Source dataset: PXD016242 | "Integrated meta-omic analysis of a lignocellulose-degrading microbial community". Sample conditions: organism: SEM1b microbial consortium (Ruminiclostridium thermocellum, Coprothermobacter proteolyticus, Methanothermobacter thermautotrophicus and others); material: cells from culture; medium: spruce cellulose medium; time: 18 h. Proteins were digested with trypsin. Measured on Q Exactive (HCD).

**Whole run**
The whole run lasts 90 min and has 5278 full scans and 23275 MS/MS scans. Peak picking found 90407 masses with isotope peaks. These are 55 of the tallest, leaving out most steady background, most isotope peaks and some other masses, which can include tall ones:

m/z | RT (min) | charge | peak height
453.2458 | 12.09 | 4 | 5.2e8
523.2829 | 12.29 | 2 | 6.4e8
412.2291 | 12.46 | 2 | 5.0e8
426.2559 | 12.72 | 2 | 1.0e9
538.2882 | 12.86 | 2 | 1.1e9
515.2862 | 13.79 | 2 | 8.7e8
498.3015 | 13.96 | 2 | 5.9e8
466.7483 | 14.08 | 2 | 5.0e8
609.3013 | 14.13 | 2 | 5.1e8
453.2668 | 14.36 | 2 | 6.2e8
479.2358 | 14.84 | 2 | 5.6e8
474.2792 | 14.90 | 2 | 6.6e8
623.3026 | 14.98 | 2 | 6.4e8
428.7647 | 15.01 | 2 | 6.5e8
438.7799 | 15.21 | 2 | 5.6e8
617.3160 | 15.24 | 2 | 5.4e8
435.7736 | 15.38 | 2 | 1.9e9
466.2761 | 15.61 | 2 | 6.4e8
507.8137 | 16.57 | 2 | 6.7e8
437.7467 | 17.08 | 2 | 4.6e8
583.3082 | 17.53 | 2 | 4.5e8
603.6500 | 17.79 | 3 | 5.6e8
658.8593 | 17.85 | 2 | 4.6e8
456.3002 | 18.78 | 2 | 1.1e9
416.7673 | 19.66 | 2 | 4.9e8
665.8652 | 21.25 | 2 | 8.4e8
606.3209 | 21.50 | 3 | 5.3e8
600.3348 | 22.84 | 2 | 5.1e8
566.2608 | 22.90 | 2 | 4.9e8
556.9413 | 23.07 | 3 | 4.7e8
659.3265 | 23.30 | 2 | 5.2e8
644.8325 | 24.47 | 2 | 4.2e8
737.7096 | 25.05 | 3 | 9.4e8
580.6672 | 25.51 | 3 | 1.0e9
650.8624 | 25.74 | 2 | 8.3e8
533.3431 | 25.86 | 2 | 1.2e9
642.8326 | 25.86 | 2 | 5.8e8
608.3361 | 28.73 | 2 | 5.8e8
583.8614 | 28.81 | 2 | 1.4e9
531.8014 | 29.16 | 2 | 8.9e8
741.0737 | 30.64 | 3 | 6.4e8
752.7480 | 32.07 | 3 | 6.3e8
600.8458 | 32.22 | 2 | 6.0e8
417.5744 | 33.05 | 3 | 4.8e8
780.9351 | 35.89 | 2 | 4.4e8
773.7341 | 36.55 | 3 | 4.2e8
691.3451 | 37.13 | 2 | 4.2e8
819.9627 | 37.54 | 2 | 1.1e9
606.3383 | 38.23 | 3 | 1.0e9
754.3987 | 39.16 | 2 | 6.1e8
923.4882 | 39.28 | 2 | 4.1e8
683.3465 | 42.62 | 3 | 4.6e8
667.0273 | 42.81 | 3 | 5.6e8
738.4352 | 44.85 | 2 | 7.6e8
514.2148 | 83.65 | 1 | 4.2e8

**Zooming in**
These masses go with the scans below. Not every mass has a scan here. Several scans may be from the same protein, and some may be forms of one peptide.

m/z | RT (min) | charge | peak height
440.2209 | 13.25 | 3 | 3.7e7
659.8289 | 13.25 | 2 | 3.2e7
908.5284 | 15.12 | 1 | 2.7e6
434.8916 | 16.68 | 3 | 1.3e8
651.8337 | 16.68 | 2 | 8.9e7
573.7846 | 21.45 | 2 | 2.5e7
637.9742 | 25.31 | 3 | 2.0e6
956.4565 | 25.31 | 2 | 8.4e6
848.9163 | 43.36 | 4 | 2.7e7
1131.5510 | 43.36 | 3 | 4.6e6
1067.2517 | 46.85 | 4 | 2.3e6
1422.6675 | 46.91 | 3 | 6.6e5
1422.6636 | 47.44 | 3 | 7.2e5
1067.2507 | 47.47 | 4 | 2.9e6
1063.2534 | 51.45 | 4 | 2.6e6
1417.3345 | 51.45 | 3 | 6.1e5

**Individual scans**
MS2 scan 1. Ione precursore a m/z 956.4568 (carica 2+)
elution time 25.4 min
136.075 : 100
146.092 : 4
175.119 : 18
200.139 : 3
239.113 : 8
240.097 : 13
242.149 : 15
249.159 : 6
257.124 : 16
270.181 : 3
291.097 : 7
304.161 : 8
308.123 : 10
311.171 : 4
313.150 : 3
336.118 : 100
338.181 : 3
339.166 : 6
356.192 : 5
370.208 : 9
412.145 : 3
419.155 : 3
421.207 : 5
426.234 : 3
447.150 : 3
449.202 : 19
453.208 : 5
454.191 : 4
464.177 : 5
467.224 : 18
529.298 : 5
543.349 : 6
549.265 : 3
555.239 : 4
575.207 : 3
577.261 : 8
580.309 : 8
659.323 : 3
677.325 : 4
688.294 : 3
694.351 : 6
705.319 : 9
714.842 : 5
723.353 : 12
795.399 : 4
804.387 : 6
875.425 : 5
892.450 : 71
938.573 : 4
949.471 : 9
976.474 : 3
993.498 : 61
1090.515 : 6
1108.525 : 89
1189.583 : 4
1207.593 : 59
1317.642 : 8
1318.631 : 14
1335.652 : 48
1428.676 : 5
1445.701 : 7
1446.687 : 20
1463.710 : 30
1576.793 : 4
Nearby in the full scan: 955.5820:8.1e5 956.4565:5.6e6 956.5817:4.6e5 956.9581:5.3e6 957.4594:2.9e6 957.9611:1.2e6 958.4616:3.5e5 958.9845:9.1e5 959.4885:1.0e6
Peptide matches:
1. DGYIQQVDTPTNLYER	confident
Source protein: ABC transporter related protein (Cthe_1862, A3DGK4, Acetivibrio thermocellus)
Matched peaks:
| m/z | ion |
|---|---|
| 175.119 | y1 |
| 304.161 | y2 |
| 467.224 | y3 |
| 580.309 | y4 |
| 694.351 | y5 |
| 795.399 | y6 |
| 892.450 | y7 |
| 993.498 | y8 |
| 1108.525 | y9 |
| 1207.593 | y10 |
| 1335.652 | y11 |
| 1463.710 | y12 |
| 1576.793 | y13 |
| 336.118 | b3 |
| 449.202 | b4 |
| 577.261 | b5 |
| 705.319 | b6 |
| 804.387 | b7 |
| 677.325 | y5-NH3 |
| 875.425 | y7-NH3 |
| 976.474 | y8-NH3 |
| 1090.515 | y9-H2O |
| 1189.583 | y10-H2O |
| 1317.642 | y11-H2O |
| 1318.631 | y11-NH3 |
| 659.323 | y11-H2O++ |
| 1446.687 | y12-NH3 |
| 723.353 | y12-H2O++ |
| 688.294 | b6-NH3 |
| 308.123 | a3 |
| 421.207 | a4 |
| 549.265 | a5 |
| 242.149 | internal IQ |
| 257.124 | internal QQ |
| 313.150 | internal PTN |
| 356.192 | internal QQV |
| 370.208 | internal IQQ |
| 426.234 | internal PTNL |
| 136.075 | Imm-Y |

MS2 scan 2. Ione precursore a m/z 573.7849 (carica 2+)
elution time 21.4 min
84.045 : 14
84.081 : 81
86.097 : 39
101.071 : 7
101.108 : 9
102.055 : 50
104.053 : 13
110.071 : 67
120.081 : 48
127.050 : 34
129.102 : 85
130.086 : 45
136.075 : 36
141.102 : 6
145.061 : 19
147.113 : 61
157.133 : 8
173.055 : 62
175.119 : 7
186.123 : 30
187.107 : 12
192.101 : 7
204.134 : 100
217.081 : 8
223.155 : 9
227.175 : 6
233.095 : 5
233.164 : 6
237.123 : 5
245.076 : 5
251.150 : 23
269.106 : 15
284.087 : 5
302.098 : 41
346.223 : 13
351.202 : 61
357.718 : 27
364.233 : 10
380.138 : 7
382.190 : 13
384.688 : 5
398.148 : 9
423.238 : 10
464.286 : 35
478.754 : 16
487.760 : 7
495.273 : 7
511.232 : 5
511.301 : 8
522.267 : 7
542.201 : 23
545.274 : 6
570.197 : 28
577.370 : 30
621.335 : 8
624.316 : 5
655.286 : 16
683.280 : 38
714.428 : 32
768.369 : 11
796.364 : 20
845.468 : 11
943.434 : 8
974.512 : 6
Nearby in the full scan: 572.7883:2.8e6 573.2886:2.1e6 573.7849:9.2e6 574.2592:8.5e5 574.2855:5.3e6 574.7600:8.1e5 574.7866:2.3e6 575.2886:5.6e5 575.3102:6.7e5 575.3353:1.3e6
Peptide matches:
1. GDEMHLLFGK	confident
Source protein: ABC transporter related protein (Cthe_1862, A3DGK4, Acetivibrio thermocellus)
Matched peaks:
| m/z | ion |
|---|---|
| 147.113 | y1 |
| 204.134 | y2 |
| 351.202 | y3 |
| 464.286 | y4 |
| 577.370 | y5 |
| 714.428 | y6 |
| 357.718 | y6++ |
| 845.468 | y7 |
| 423.238 | y7++ |
| 974.512 | y8 |
| 487.760 | y8++ |
| 545.274 | y9++ |
| 173.055 | b2 |
| 302.098 | b3 |
| 570.197 | b5 |
| 683.280 | b6 |
| 796.364 | b7 |
| 943.434 | b8 |
| 129.102 | y1-H2O |
| 130.086 | y1-NH3 |
| 186.123 | y2-H2O |
| 187.107 | y2-NH3 |
| 478.754 | y8-H2O++ |
| 284.087 | b3-H2O |
| 145.061 | a2 |
| 542.201 | a5 |
| 655.286 | a6 |
| 768.369 | a7 |
| 217.081 | internal DE-CO |
| 223.155 | internal HL-CO |
| 227.175 | internal LL |
| 245.076 | internal DE |
| 251.150 | internal HL |
| 269.106 | internal MH |
| 364.233 | internal HLL |
| 380.138 | internal EMH-H2O |
| 382.190 | internal MHL |
| 398.148 | internal EMH |
| 495.273 | internal MHLL |
| 511.232 | internal EMHL |
| 511.301 | internal HLLF |
| 84.045 | Imm-E-H2O |
| 84.081 | Imm-K-NH3 |
| 86.097 | Imm-L/I |
| 101.108 | Imm-K |
| 102.055 | Imm-E |
| 104.053 | Imm-M |
| 110.071 | Imm-H |
| 120.081 | Imm-F |

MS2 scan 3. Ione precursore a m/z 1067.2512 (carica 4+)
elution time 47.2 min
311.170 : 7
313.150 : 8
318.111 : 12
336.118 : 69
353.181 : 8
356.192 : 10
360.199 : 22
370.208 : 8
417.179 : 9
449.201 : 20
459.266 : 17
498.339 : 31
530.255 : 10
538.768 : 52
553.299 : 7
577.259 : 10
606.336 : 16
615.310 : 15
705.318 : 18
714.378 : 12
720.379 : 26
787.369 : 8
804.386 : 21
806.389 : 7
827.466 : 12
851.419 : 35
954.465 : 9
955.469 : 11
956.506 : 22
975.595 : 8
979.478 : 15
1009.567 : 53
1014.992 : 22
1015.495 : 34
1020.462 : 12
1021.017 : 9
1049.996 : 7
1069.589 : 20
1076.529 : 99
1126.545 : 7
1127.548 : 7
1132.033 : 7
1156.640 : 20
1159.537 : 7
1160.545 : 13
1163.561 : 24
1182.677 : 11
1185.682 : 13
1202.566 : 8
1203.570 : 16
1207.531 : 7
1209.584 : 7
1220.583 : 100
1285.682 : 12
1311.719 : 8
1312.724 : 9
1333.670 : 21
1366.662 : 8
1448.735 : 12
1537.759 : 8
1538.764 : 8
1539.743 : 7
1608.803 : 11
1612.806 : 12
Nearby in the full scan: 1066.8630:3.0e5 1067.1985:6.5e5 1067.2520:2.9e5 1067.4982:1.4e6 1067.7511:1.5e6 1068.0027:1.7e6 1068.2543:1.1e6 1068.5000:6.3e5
Relative to scan 1, this peptide measures about 2354.08 Da heavier. The peaks in common include scan 1's b3, b4, b5, b6 and b7.
Peptide matches:
1. DGYIQQVDTPTNLYERPC[Carbamidomethyl]NM[Oxidation]FVAGFIGSPQMNFVNAR	confident
Source protein: ABC transporter related protein (Cthe_1862, A3DGK4, Acetivibrio thermocellus)
Matched peaks:
| m/z | ion |
|---|---|
| 360.199 | y3 |
| 459.266 | y4 |
| 606.336 | y5 |
| 720.379 | y6 |
| 851.419 | y7 |
| 979.478 | y8 |
| 1076.529 | y9 |
| 538.768 | y9++ |
| 1163.561 | y10 |
| 1220.583 | y11 |
| 1333.670 | y12 |
| 1537.759 | y14 |
| 1608.803 | y15 |
| 336.118 | b3 |
| 449.201 | b4 |
| 577.259 | b5 |
| 705.318 | b6 |
| 804.386 | b7 |
| 1020.462 | b9 |
| 530.255 | y9-NH3++ |
| 1202.566 | y11-H2O |
| 1049.996 | y19-NH3++ |
| 318.111 | b3-H2O |
| 313.150 | internal PTN |
| 356.192 | internal QQV |
| 370.208 | internal IQQ |
| 1538.764 | y14 iso1 |

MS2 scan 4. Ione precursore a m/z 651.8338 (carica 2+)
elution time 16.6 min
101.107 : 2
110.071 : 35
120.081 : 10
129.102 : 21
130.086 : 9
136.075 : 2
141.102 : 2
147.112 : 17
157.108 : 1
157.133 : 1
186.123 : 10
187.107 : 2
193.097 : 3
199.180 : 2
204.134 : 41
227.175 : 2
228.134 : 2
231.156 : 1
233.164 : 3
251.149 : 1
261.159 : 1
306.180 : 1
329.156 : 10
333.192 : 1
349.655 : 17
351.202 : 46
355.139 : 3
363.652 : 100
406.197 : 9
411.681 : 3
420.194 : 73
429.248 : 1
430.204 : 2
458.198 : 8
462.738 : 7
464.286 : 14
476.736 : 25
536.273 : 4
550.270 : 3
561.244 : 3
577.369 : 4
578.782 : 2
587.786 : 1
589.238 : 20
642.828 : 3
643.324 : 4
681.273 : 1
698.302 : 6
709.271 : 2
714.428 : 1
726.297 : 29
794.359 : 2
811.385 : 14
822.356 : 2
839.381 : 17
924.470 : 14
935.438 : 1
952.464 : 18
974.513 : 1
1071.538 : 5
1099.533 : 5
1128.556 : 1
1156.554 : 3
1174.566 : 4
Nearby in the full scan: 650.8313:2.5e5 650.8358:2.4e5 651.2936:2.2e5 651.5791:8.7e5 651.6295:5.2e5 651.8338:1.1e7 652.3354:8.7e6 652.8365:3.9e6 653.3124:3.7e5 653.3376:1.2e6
Relative to scan 2, the neutral mass is about 156.10 Da heavier. The peaks in common include that scan's y1, y2, y3, y4, y5, y6 and y8. Moved by the same mass: scan 2's b2 to 329.156 (b3 here), b3 to 458.198 (b4 here), b5 to 726.297 (b6 here), b6 to 839.381 (b7 here), b7 to 952.464 (b8 here).
Peptide matches:
1. RGDEMHLLFGK	confident
Source protein: ABC transporter related protein (Cthe_1862, A3DGK4, Acetivibrio thermocellus)
Matched peaks:
| m/z | ion |
|---|---|
| 147.112 | y1 |
| 204.134 | y2 |
| 351.202 | y3 |
| 464.286 | y4 |
| 577.369 | y5 |
| 714.428 | y6 |
| 974.513 | y8 |
| 329.156 | b3 |
| 458.198 | b4 |
| 589.238 | b5 |
| 726.297 | b6 |
| 363.652 | b6++ |
| 839.381 | b7 |
| 420.194 | b7++ |
| 952.464 | b8 |
| 476.736 | b8++ |
| 1099.533 | b9 |
| 550.270 | b9++ |
| 1156.554 | b10 |
| 578.782 | b10++ |
| 129.102 | y1-H2O |
| 130.086 | y1-NH3 |
| 186.123 | y2-H2O |
| 187.107 | y2-NH3 |
| 333.192 | y3-H2O |
| 536.273 | y9-H2O++ |
| 1128.556 | y10-H2O |
| 709.271 | b6-NH3 |
| 355.139 | b6-NH3++ |
| 822.356 | b7-NH3 |
| 411.681 | b7-NH3++ |
| 935.438 | b8-NH3 |
| 430.204 | a4 |
| 561.244 | a5 |
| 698.302 | a6 |
| 811.385 | a7 |
| 924.470 | a8 |
| 1071.538 | a9 |
| 642.828 | parent-H2O++ |
| 643.324 | parent-NH3++ |
| 199.180 | internal LL-CO |
| 227.175 | internal LL |
| 233.164 | internal LF-CO |
| 251.149 | internal HL |
| 261.159 | internal LF |
| 101.107 | Imm-K |
| 110.071 | Imm-H |
| 120.081 | Imm-F |

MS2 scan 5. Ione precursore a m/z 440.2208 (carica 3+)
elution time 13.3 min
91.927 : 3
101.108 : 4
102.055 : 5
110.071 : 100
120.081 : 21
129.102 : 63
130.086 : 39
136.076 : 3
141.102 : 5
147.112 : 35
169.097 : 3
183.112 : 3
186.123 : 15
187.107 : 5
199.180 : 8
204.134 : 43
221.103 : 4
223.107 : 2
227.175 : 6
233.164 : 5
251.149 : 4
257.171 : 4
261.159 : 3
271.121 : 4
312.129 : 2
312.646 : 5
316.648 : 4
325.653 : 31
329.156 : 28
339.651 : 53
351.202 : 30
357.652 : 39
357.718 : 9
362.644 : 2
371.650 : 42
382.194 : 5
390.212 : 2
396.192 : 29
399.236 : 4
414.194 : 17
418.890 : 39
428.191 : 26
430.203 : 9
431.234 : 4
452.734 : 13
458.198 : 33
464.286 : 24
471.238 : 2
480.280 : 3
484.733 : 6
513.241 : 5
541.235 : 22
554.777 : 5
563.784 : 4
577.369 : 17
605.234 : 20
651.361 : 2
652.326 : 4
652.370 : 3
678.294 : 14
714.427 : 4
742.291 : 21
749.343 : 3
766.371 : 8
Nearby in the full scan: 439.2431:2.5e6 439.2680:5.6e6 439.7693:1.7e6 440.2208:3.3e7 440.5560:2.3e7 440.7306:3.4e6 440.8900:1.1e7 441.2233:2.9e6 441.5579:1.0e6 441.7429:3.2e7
Relative to scan 4, the neutral mass is about 15.99 Da heavier. The peaks in common include scan 4's b3, b4, y1, y2, y3, y4, y5 and y6. Moved by the same mass, divided by the ion's charge: scan 4's b5 to 605.234, b6 to 742.291, b6++ to 371.650, b7++ to 428.191, b8++ to 484.733.
Peptide matches:
1. RGDEM[Oxidation]HLLFGK	probable
Source protein: ABC transporter related protein (Cthe_1862, A3DGK4, Acetivibrio thermocellus)
Matched peaks:
| m/z | ion |
|---|---|
| 147.112 | y1 |
| 204.134 | y2 |
| 351.202 | y3 |
| 464.286 | y4 |
| 577.369 | y5 |
| 714.427 | y6 |
| 357.718 | y6++ |
| 431.234 | y7++ |
| 329.156 | b3 |
| 458.198 | b4 |
| 605.234 | b5 |
| 742.291 | b6 |
| 371.650 | b6++ |
| 428.191 | b7++ |
| 484.733 | b8++ |
| 129.102 | y1-H2O |
| 130.086 | y1-NH3 |
| 186.123 | y2-H2O |
| 187.107 | y2-NH3 |
| 399.236 | y7-CH4SO++ |
| 312.129 | b3-NH3 |
| 541.235 | b5-CH4SO |
| 678.294 | b6-CH4SO |
| 362.644 | b6-H2O++ |
| 430.203 | a4 |
| 418.890 | parent-CH4SO+++ |
| 199.180 | internal LL-CO |
| 227.175 | internal LL |
| 233.164 | internal LF-CO |
| 251.149 | internal HL |
| 261.159 | internal LF |
| 101.108 | Imm-K |
| 102.055 | Imm-E |
| 110.071 | Imm-H |
| 120.081 | Imm-F |

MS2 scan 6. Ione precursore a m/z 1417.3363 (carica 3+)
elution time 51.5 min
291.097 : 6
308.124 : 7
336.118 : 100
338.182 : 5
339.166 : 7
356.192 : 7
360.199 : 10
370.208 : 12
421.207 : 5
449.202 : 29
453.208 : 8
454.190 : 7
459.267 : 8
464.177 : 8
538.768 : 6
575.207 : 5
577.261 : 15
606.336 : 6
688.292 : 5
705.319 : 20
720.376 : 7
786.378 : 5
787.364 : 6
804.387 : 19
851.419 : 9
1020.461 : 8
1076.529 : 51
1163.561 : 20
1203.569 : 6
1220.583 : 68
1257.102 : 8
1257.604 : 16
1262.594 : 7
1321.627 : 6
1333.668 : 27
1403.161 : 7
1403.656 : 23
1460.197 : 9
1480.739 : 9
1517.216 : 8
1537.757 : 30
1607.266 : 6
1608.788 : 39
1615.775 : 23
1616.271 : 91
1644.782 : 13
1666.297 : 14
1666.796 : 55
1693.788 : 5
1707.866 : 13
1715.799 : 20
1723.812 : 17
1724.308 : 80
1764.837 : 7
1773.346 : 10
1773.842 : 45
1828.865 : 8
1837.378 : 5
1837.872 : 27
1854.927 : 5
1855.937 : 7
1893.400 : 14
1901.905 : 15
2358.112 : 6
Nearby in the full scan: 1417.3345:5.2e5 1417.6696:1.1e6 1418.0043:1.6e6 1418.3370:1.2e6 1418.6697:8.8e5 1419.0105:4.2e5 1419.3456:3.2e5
Against scan 3, the neutral mass is about 15.99 Da lighter. Shared peaks include scan 3's y7, y9, y9++, y10, y11, y12, y14 and y15.
Peptide matches:
1. DGYIQQVDTPTNLYERPC[Carbamidomethyl]NMFVAGFIGSPQMNFVNAR	confident
Source protein: ABC transporter related protein (Cthe_1862, A3DGK4, Acetivibrio thermocellus)
Matched peaks:
| m/z | ion |
|---|---|
| 360.199 | y3 |
| 459.267 | y4 |
| 606.336 | y5 |
| 720.376 | y6 |
| 851.419 | y7 |
| 1076.529 | y9 |
| 538.768 | y9++ |
| 1163.561 | y10 |
| 1220.583 | y11 |
| 1333.668 | y12 |
| 1480.739 | y13 |
| 1537.757 | y14 |
| 1608.788 | y15 |
| 1707.866 | y16 |
| 1854.927 | y17 |
| 1257.102 | y22++ |
| 1403.161 | y24++ |
| 1615.775 | y28++ |
| 1666.297 | y29++ |
| 1723.812 | y30++ |
| 1773.346 | y31++ |
| 1837.378 | y32++ |
| 336.118 | b3 |
| 449.202 | b4 |
| 577.261 | b5 |
| 705.319 | b6 |
| 804.387 | b7 |
| 1020.461 | b9 |
| 1607.266 | y28-NH3++ |
| 1764.837 | y31-NH3++ |
| 1828.865 | y32-NH3++ |
| 688.292 | b6-NH3 |
| 786.378 | b7-H2O |
| 787.364 | b7-NH3 |
| 308.124 | a3 |
| 421.207 | a4 |
| 356.192 | internal QQV |
| 370.208 | internal IQQ |
| 1257.604 | y22++ iso1 |
| 1855.937 | y17 iso1 |

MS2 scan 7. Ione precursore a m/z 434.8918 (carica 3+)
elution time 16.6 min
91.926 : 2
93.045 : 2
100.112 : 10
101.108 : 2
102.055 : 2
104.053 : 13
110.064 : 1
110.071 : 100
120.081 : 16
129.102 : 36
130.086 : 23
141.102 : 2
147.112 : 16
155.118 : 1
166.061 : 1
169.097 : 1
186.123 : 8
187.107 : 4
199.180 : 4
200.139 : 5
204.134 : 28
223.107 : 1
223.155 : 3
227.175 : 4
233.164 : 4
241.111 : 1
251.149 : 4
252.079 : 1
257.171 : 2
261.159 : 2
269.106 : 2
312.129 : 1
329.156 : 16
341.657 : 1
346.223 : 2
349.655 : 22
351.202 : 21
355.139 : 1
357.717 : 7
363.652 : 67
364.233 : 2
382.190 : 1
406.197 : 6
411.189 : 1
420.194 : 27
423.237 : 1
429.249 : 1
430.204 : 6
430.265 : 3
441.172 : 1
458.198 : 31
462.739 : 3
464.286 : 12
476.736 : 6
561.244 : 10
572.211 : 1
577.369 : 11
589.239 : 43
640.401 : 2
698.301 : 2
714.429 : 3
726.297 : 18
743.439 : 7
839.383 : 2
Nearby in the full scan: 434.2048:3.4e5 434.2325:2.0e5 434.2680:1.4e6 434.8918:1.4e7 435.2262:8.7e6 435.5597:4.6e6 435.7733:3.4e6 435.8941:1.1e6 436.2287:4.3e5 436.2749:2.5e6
Same neutral mass as scan 4, at another charge and at about the same time. The peaks in common include that scan's b7++, b8++, y1, y2, y3, y4, y5 and y6.
Peptide matches:
1. RGDEMHLLFGK	confident
Source protein: ABC transporter related protein (Cthe_1862, A3DGK4, Acetivibrio thermocellus)
Matched peaks:
| m/z | ion |
|---|---|
| 147.112 | y1 |
| 204.134 | y2 |
| 351.202 | y3 |
| 464.286 | y4 |
| 577.369 | y5 |
| 714.429 | y6 |
| 357.717 | y6++ |
| 423.237 | y7++ |
| 329.156 | b3 |
| 458.198 | b4 |
| 589.239 | b5 |
| 726.297 | b6 |
| 363.652 | b6++ |
| 839.383 | b7 |
| 420.194 | b7++ |
| 476.736 | b8++ |
| 129.102 | y1-H2O |
| 130.086 | y1-NH3 |
| 186.123 | y2-H2O |
| 187.107 | y2-NH3 |
| 312.129 | b3-NH3 |
| 441.172 | b4-NH3 |
| 572.211 | b5-NH3 |
| 355.139 | b6-NH3++ |
| 411.189 | b7-H2O++ |
| 430.204 | a4 |
| 561.244 | a5 |
| 698.301 | a6 |
| 199.180 | internal LL-CO |
| 223.155 | internal HL-CO |
| 227.175 | internal LL |
| 233.164 | internal LF-CO |
| 241.111 | internal MH-CO |
| 251.149 | internal HL |
| 261.159 | internal LF |
| 269.106 | internal MH |
| 364.233 | internal HLL |
| 382.190 | internal MHL |
| 101.108 | Imm-K |
| 102.055 | Imm-E |
| 104.053 | Imm-M |
| 110.071 | Imm-H |
| 120.081 | Imm-F |

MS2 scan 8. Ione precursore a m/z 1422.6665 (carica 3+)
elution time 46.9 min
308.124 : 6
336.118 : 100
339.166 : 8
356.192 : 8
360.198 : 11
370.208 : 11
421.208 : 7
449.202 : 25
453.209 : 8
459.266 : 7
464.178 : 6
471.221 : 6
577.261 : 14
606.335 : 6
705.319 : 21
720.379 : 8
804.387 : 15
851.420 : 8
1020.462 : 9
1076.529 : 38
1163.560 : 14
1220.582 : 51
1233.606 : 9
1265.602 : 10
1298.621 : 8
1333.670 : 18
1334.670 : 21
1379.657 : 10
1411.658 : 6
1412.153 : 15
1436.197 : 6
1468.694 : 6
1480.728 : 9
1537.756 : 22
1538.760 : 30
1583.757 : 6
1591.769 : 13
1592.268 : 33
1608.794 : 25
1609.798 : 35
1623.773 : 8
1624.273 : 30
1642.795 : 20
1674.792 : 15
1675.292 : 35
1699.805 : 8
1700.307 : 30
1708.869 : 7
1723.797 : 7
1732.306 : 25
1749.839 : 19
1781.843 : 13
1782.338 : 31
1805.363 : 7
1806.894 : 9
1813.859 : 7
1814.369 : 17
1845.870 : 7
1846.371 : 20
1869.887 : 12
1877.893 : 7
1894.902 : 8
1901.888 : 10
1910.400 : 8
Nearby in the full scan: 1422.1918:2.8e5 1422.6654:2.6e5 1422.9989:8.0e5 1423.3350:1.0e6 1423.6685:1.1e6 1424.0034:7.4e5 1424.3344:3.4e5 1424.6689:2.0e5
Same neutral mass as scan 3, in a different charge state and at about the same time. Recurring here: that scan's y6, y7, y9, y10, y11, y12, y14 and y15.
Peptide matches:
1. DGYIQQVDTPTNLYERPC[Carbamidomethyl]NM[Oxidation]FVAGFIGSPQMNFVNAR	confident
Source protein: ABC transporter related protein (Cthe_1862, A3DGK4, Acetivibrio thermocellus)
Matched peaks:
| m/z | ion |
|---|---|
| 360.198 | y3 |
| 459.266 | y4 |
| 606.335 | y5 |
| 720.379 | y6 |
| 851.420 | y7 |
| 1076.529 | y9 |
| 1163.560 | y10 |
| 1220.582 | y11 |
| 1333.670 | y12 |
| 1480.728 | y13 |
| 1537.756 | y14 |
| 1608.794 | y15 |
| 1623.773 | y28++ |
| 336.118 | b3 |
| 449.202 | b4 |
| 577.261 | b5 |
| 705.319 | b6 |
| 804.387 | b7 |
| 1020.462 | b9 |
| 1591.769 | y15-NH3 |
| 308.124 | a3 |
| 421.208 | a4 |
| 356.192 | internal QQV |
| 370.208 | internal IQQ |
| 471.221 | internal QQVD |
| 1334.670 | y12 iso1 |
| 1538.760 | y14 iso1 |
| 1609.798 | y15 iso1 |
| 1624.273 | y28++ iso1 |

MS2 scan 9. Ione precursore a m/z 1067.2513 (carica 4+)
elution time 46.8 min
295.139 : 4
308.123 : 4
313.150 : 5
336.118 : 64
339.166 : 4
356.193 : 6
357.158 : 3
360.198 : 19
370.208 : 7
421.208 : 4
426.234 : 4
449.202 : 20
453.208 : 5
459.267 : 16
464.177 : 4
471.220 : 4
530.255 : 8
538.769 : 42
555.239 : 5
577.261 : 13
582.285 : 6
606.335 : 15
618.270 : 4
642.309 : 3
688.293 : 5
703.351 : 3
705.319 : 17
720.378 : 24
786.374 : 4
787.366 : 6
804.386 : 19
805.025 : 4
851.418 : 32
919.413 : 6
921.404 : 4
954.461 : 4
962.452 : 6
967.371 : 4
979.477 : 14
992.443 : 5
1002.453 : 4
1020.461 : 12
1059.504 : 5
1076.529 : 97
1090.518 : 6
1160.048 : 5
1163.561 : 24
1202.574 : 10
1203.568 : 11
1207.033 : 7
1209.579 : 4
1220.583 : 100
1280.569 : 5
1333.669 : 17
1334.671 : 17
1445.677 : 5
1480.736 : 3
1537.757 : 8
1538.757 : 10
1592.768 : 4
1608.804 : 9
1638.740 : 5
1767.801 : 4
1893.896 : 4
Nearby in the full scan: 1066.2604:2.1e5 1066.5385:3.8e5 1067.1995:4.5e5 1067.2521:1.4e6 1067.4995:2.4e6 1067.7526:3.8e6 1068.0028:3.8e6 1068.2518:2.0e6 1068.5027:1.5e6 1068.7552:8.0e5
Same precursor as scan 3 and at about the same time. Shared peaks include that scan's y8, y9, y9++, y10, y11, y12, y14 and y15.
Peptide matches:
1. DGYIQQVDTPTNLYERPC[Carbamidomethyl]NM[Oxidation]FVAGFIGSPQMNFVNAR	confident
Source protein: ABC transporter related protein (Cthe_1862, A3DGK4, Acetivibrio thermocellus)
Matched peaks:
| m/z | ion |
|---|---|
| 360.198 | y3 |
| 459.267 | y4 |
| 606.335 | y5 |
| 720.378 | y6 |
| 851.418 | y7 |
| 979.477 | y8 |
| 1076.529 | y9 |
| 538.769 | y9++ |
| 1163.561 | y10 |
| 582.285 | y10++ |
| 1220.583 | y11 |
| 1333.669 | y12 |
| 1480.736 | y13 |
| 1537.757 | y14 |
| 1608.804 | y15 |
| 336.118 | b3 |
| 449.202 | b4 |
| 577.261 | b5 |
| 705.319 | b6 |
| 804.386 | b7 |
| 919.413 | b8 |
| 1020.461 | b9 |
| 1445.677 | b13 |
| 1893.896 | b16 |
| 703.351 | y6-NH3 |
| 962.452 | y8-NH3 |
| 1059.504 | y9-NH3 |
| 530.255 | y9-NH3++ |
| 1202.574 | y11-H2O |
| 688.293 | b6-NH3 |
| 786.374 | b7-H2O |
| 787.366 | b7-NH3 |
| 1002.453 | b9-H2O |
| 308.123 | a3 |
| 421.208 | a4 |
| 295.139 | internal PTN-H2O |
| 313.150 | internal PTN |
| 356.193 | internal QQV |
| 357.158 | internal PQM |
| 370.208 | internal IQQ |
| 426.234 | internal PTNL |
| 471.220 | internal QQVD |
| 618.270 | internal PQMNF |
| 1203.568 | y11-H2O iso1 |
| 1334.671 | y12 iso1 |
| 1538.757 | y14 iso1 |

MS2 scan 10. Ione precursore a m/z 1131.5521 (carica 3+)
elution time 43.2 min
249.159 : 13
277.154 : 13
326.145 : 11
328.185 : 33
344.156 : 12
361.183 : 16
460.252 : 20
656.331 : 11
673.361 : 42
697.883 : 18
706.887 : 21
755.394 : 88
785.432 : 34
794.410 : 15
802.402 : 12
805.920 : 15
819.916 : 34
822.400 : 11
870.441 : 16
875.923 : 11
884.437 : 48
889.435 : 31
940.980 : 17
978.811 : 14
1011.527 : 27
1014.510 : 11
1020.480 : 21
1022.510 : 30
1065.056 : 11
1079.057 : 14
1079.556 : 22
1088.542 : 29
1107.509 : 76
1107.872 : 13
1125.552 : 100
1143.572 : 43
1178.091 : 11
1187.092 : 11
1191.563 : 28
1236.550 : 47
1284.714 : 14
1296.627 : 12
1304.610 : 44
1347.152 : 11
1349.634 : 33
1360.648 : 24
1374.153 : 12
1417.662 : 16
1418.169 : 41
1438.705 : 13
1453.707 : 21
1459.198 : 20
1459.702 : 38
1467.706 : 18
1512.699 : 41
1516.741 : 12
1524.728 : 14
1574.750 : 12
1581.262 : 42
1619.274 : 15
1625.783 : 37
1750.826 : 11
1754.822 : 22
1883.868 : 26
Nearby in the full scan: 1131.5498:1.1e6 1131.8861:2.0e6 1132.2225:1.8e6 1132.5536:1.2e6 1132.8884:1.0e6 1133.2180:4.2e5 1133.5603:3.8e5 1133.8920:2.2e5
Peptide matches:
1. EVVMGIRPENIRDEEIYLESMSENVVEGR	confident
Source protein: ABC transporter related protein (Cthe_1862, A3DGK4, Acetivibrio thermocellus)
Matched peaks:
| m/z | ion |
|---|---|
| 361.183 | y3 |
| 460.252 | y4 |
| 673.361 | y6 |
| 802.402 | y7 |
| 889.435 | y8 |
| 1020.480 | y9 |
| 1107.509 | y10 |
| 1236.550 | y11 |
| 1349.634 | y12 |
| 1512.699 | y13 |
| 1625.783 | y14 |
| 1754.822 | y15 |
| 1883.868 | y16 |
| 1191.563 | y20++ |
| 1304.610 | y22++ |
| 1467.706 | y25++ |
| 1088.542 | y28+++ |
| 328.185 | b3 |
| 785.432 | b7 |
| 1011.527 | b9 |
| 697.883 | b12++ |
| 755.394 | b13++ |
| 819.916 | b14++ |
| 884.437 | b15++ |
| 940.980 | b16++ |
| 1022.510 | b17++ |
| 1079.057 | b18++ |
| 1143.572 | b19++ |
| 1187.092 | b20++ |
| 1360.648 | b23++ |
| 1417.662 | b24++ |
| 1516.741 | b26++ |
| 1581.262 | b27++ |
| 344.156 | y3-NH3 |
| 656.331 | y6-NH3 |
| 1374.153 | y23-NH3++ |
| 1459.198 | y25-NH3++ |
| 1524.728 | y26-NH3++ |
| 1750.826 | b15-NH3 |
| 875.923 | b15-NH3++ |
| 1178.091 | b20-H2O++ |
| 249.159 | internal IY-CO |
| 277.154 | internal IY |
| 1079.556 | b18++ iso1 |
| 1418.169 | b24++ iso1 |
| 1459.702 | y25-NH3++ iso1 |

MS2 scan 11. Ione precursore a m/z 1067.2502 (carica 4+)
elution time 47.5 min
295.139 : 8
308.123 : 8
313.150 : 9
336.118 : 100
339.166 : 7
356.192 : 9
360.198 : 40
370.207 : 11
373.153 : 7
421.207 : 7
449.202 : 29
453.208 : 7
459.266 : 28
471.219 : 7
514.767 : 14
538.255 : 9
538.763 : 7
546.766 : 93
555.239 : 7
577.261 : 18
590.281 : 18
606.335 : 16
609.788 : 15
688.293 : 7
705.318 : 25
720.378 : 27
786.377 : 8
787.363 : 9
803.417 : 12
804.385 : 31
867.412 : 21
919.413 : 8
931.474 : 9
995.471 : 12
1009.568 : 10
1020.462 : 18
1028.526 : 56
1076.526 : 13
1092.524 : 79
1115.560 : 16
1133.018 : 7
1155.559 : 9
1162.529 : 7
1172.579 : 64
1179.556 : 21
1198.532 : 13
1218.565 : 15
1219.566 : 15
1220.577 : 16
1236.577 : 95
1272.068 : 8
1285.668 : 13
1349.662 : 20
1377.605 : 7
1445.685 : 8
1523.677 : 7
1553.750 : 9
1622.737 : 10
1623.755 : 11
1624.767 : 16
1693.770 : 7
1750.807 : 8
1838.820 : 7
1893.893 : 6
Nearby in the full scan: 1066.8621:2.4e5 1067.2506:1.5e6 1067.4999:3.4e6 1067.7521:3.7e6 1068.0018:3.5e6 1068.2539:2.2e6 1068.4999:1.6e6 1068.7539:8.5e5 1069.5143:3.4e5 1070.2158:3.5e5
The same precursor as scan 3 and at about the same time. A modification may sit on another residue here, which would move the fragments between the two sites. Recurring here: that scan's b5, b6, b7, b9, y3, y4, y5 and y6.
Peptide matches:
1. DGYIQQVDTPTNLYERPC[Carbamidomethyl]NMFVAGFIGSPQM[Oxidation]NFVNAR	confident
Source protein: ABC transporter related protein (Cthe_1862, A3DGK4, Acetivibrio thermocellus)
Matched peaks:
| m/z | ion |
|---|---|
| 360.198 | y3 |
| 459.266 | y4 |
| 606.335 | y5 |
| 720.378 | y6 |
| 867.412 | y7 |
| 995.471 | y8 |
| 1092.524 | y9 |
| 546.766 | y9++ |
| 1179.556 | y10 |
| 590.281 | y10++ |
| 1236.577 | y11 |
| 1349.662 | y12 |
| 1553.750 | y14 |
| 1623.755 | y28++ |
| 336.118 | b3 |
| 449.202 | b4 |
| 577.261 | b5 |
| 705.318 | b6 |
| 804.385 | b7 |
| 919.413 | b8 |
| 1020.462 | b9 |
| 1218.565 | b11 |
| 1445.685 | b13 |
| 1893.893 | b16 |
| 1133.018 | b19++ |
| 1198.532 | b20++ |
| 1272.068 | b21++ |
| 803.417 | y7-CH4SO |
| 931.474 | y8-CH4SO |
| 1028.526 | y9-CH4SO |
| 514.767 | y9-CH4SO++ |
| 538.255 | y9-NH3++ |
| 1115.560 | y10-CH4SO |
| 1162.529 | y10-NH3 |
| 1172.579 | y11-CH4SO |
| 609.788 | y11-H2O++ |
| 1285.668 | y12-CH4SO |
| 688.293 | b6-NH3 |
| 786.377 | b7-H2O |
| 787.363 | b7-NH3 |
| 308.123 | a3 |
| 421.207 | a4 |
| 295.139 | internal PTN-H2O |
| 313.150 | internal PTN |
| 356.192 | internal QQV |
| 370.207 | internal IQQ |
| 373.153 | internal PQM[Oxidation] |
| 471.219 | internal QQVD |
| 1219.566 | b11 iso1 |
| 1220.577 | b11 iso2 |

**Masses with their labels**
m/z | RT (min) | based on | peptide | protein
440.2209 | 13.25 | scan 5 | RGDEM[Oxidation]HLLFGK | ABC transporter related protein (A3DGK4)
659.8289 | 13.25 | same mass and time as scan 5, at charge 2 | RGDEM[Oxidation]HLLFGK | ABC transporter related protein (A3DGK4)
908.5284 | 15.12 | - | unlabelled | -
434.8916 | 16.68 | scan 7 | RGDEMHLLFGK | ABC transporter related protein (A3DGK4)
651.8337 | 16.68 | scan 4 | RGDEMHLLFGK | ABC transporter related protein (A3DGK4)
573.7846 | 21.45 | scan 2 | GDEMHLLFGK | ABC transporter related protein (A3DGK4)
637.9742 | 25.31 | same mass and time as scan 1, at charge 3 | DGYIQQVDTPTNLYER | ABC transporter related protein (A3DGK4)
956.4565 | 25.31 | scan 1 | DGYIQQVDTPTNLYER | ABC transporter related protein (A3DGK4)
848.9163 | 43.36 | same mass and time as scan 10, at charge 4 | EVVMGIRPENIRDEEIYLESMSENVVEGR | ABC transporter related protein (A3DGK4)
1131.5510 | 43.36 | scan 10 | EVVMGIRPENIRDEEIYLESMSENVVEGR | ABC transporter related protein (A3DGK4)
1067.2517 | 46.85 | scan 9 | DGYIQQVDTPTNLYERPC[Carbamidomethyl]NM[Oxidation]FVAGFIGSPQMNFVNAR | ABC transporter related protein (A3DGK4)
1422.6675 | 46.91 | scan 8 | DGYIQQVDTPTNLYERPC[Carbamidomethyl]NM[Oxidation]FVAGFIGSPQMNFVNAR | ABC transporter related protein (A3DGK4)
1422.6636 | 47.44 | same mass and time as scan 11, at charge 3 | DGYIQQVDTPTNLYERPC[Carbamidomethyl]NMFVAGFIGSPQM[Oxidation]NFVNAR | ABC transporter related protein (A3DGK4)
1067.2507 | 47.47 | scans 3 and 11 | DGYIQQVDTPTNLYERPC[Carbamidomethyl]NMFVAGFIGSPQM[Oxidation]NFVNAR | ABC transporter related protein (A3DGK4)
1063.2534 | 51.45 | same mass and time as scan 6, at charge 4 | DGYIQQVDTPTNLYERPC[Carbamidomethyl]NMFVAGFIGSPQMNFVNAR | ABC transporter related protein (A3DGK4)
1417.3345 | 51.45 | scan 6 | DGYIQQVDTPTNLYERPC[Carbamidomethyl]NMFVAGFIGSPQMNFVNAR | ABC transporter related protein (A3DGK4)

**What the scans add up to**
- Scans 1, 2, 3, 4, 5, 6, 7, 8, 9, 10 and 11: 5 peptides of ABC transporter related protein (Cthe_1862, A3DGK4, Acetivibrio thermocellus). These scans cover residues 210-246, 250-260 and 282-310 of its 370 residues.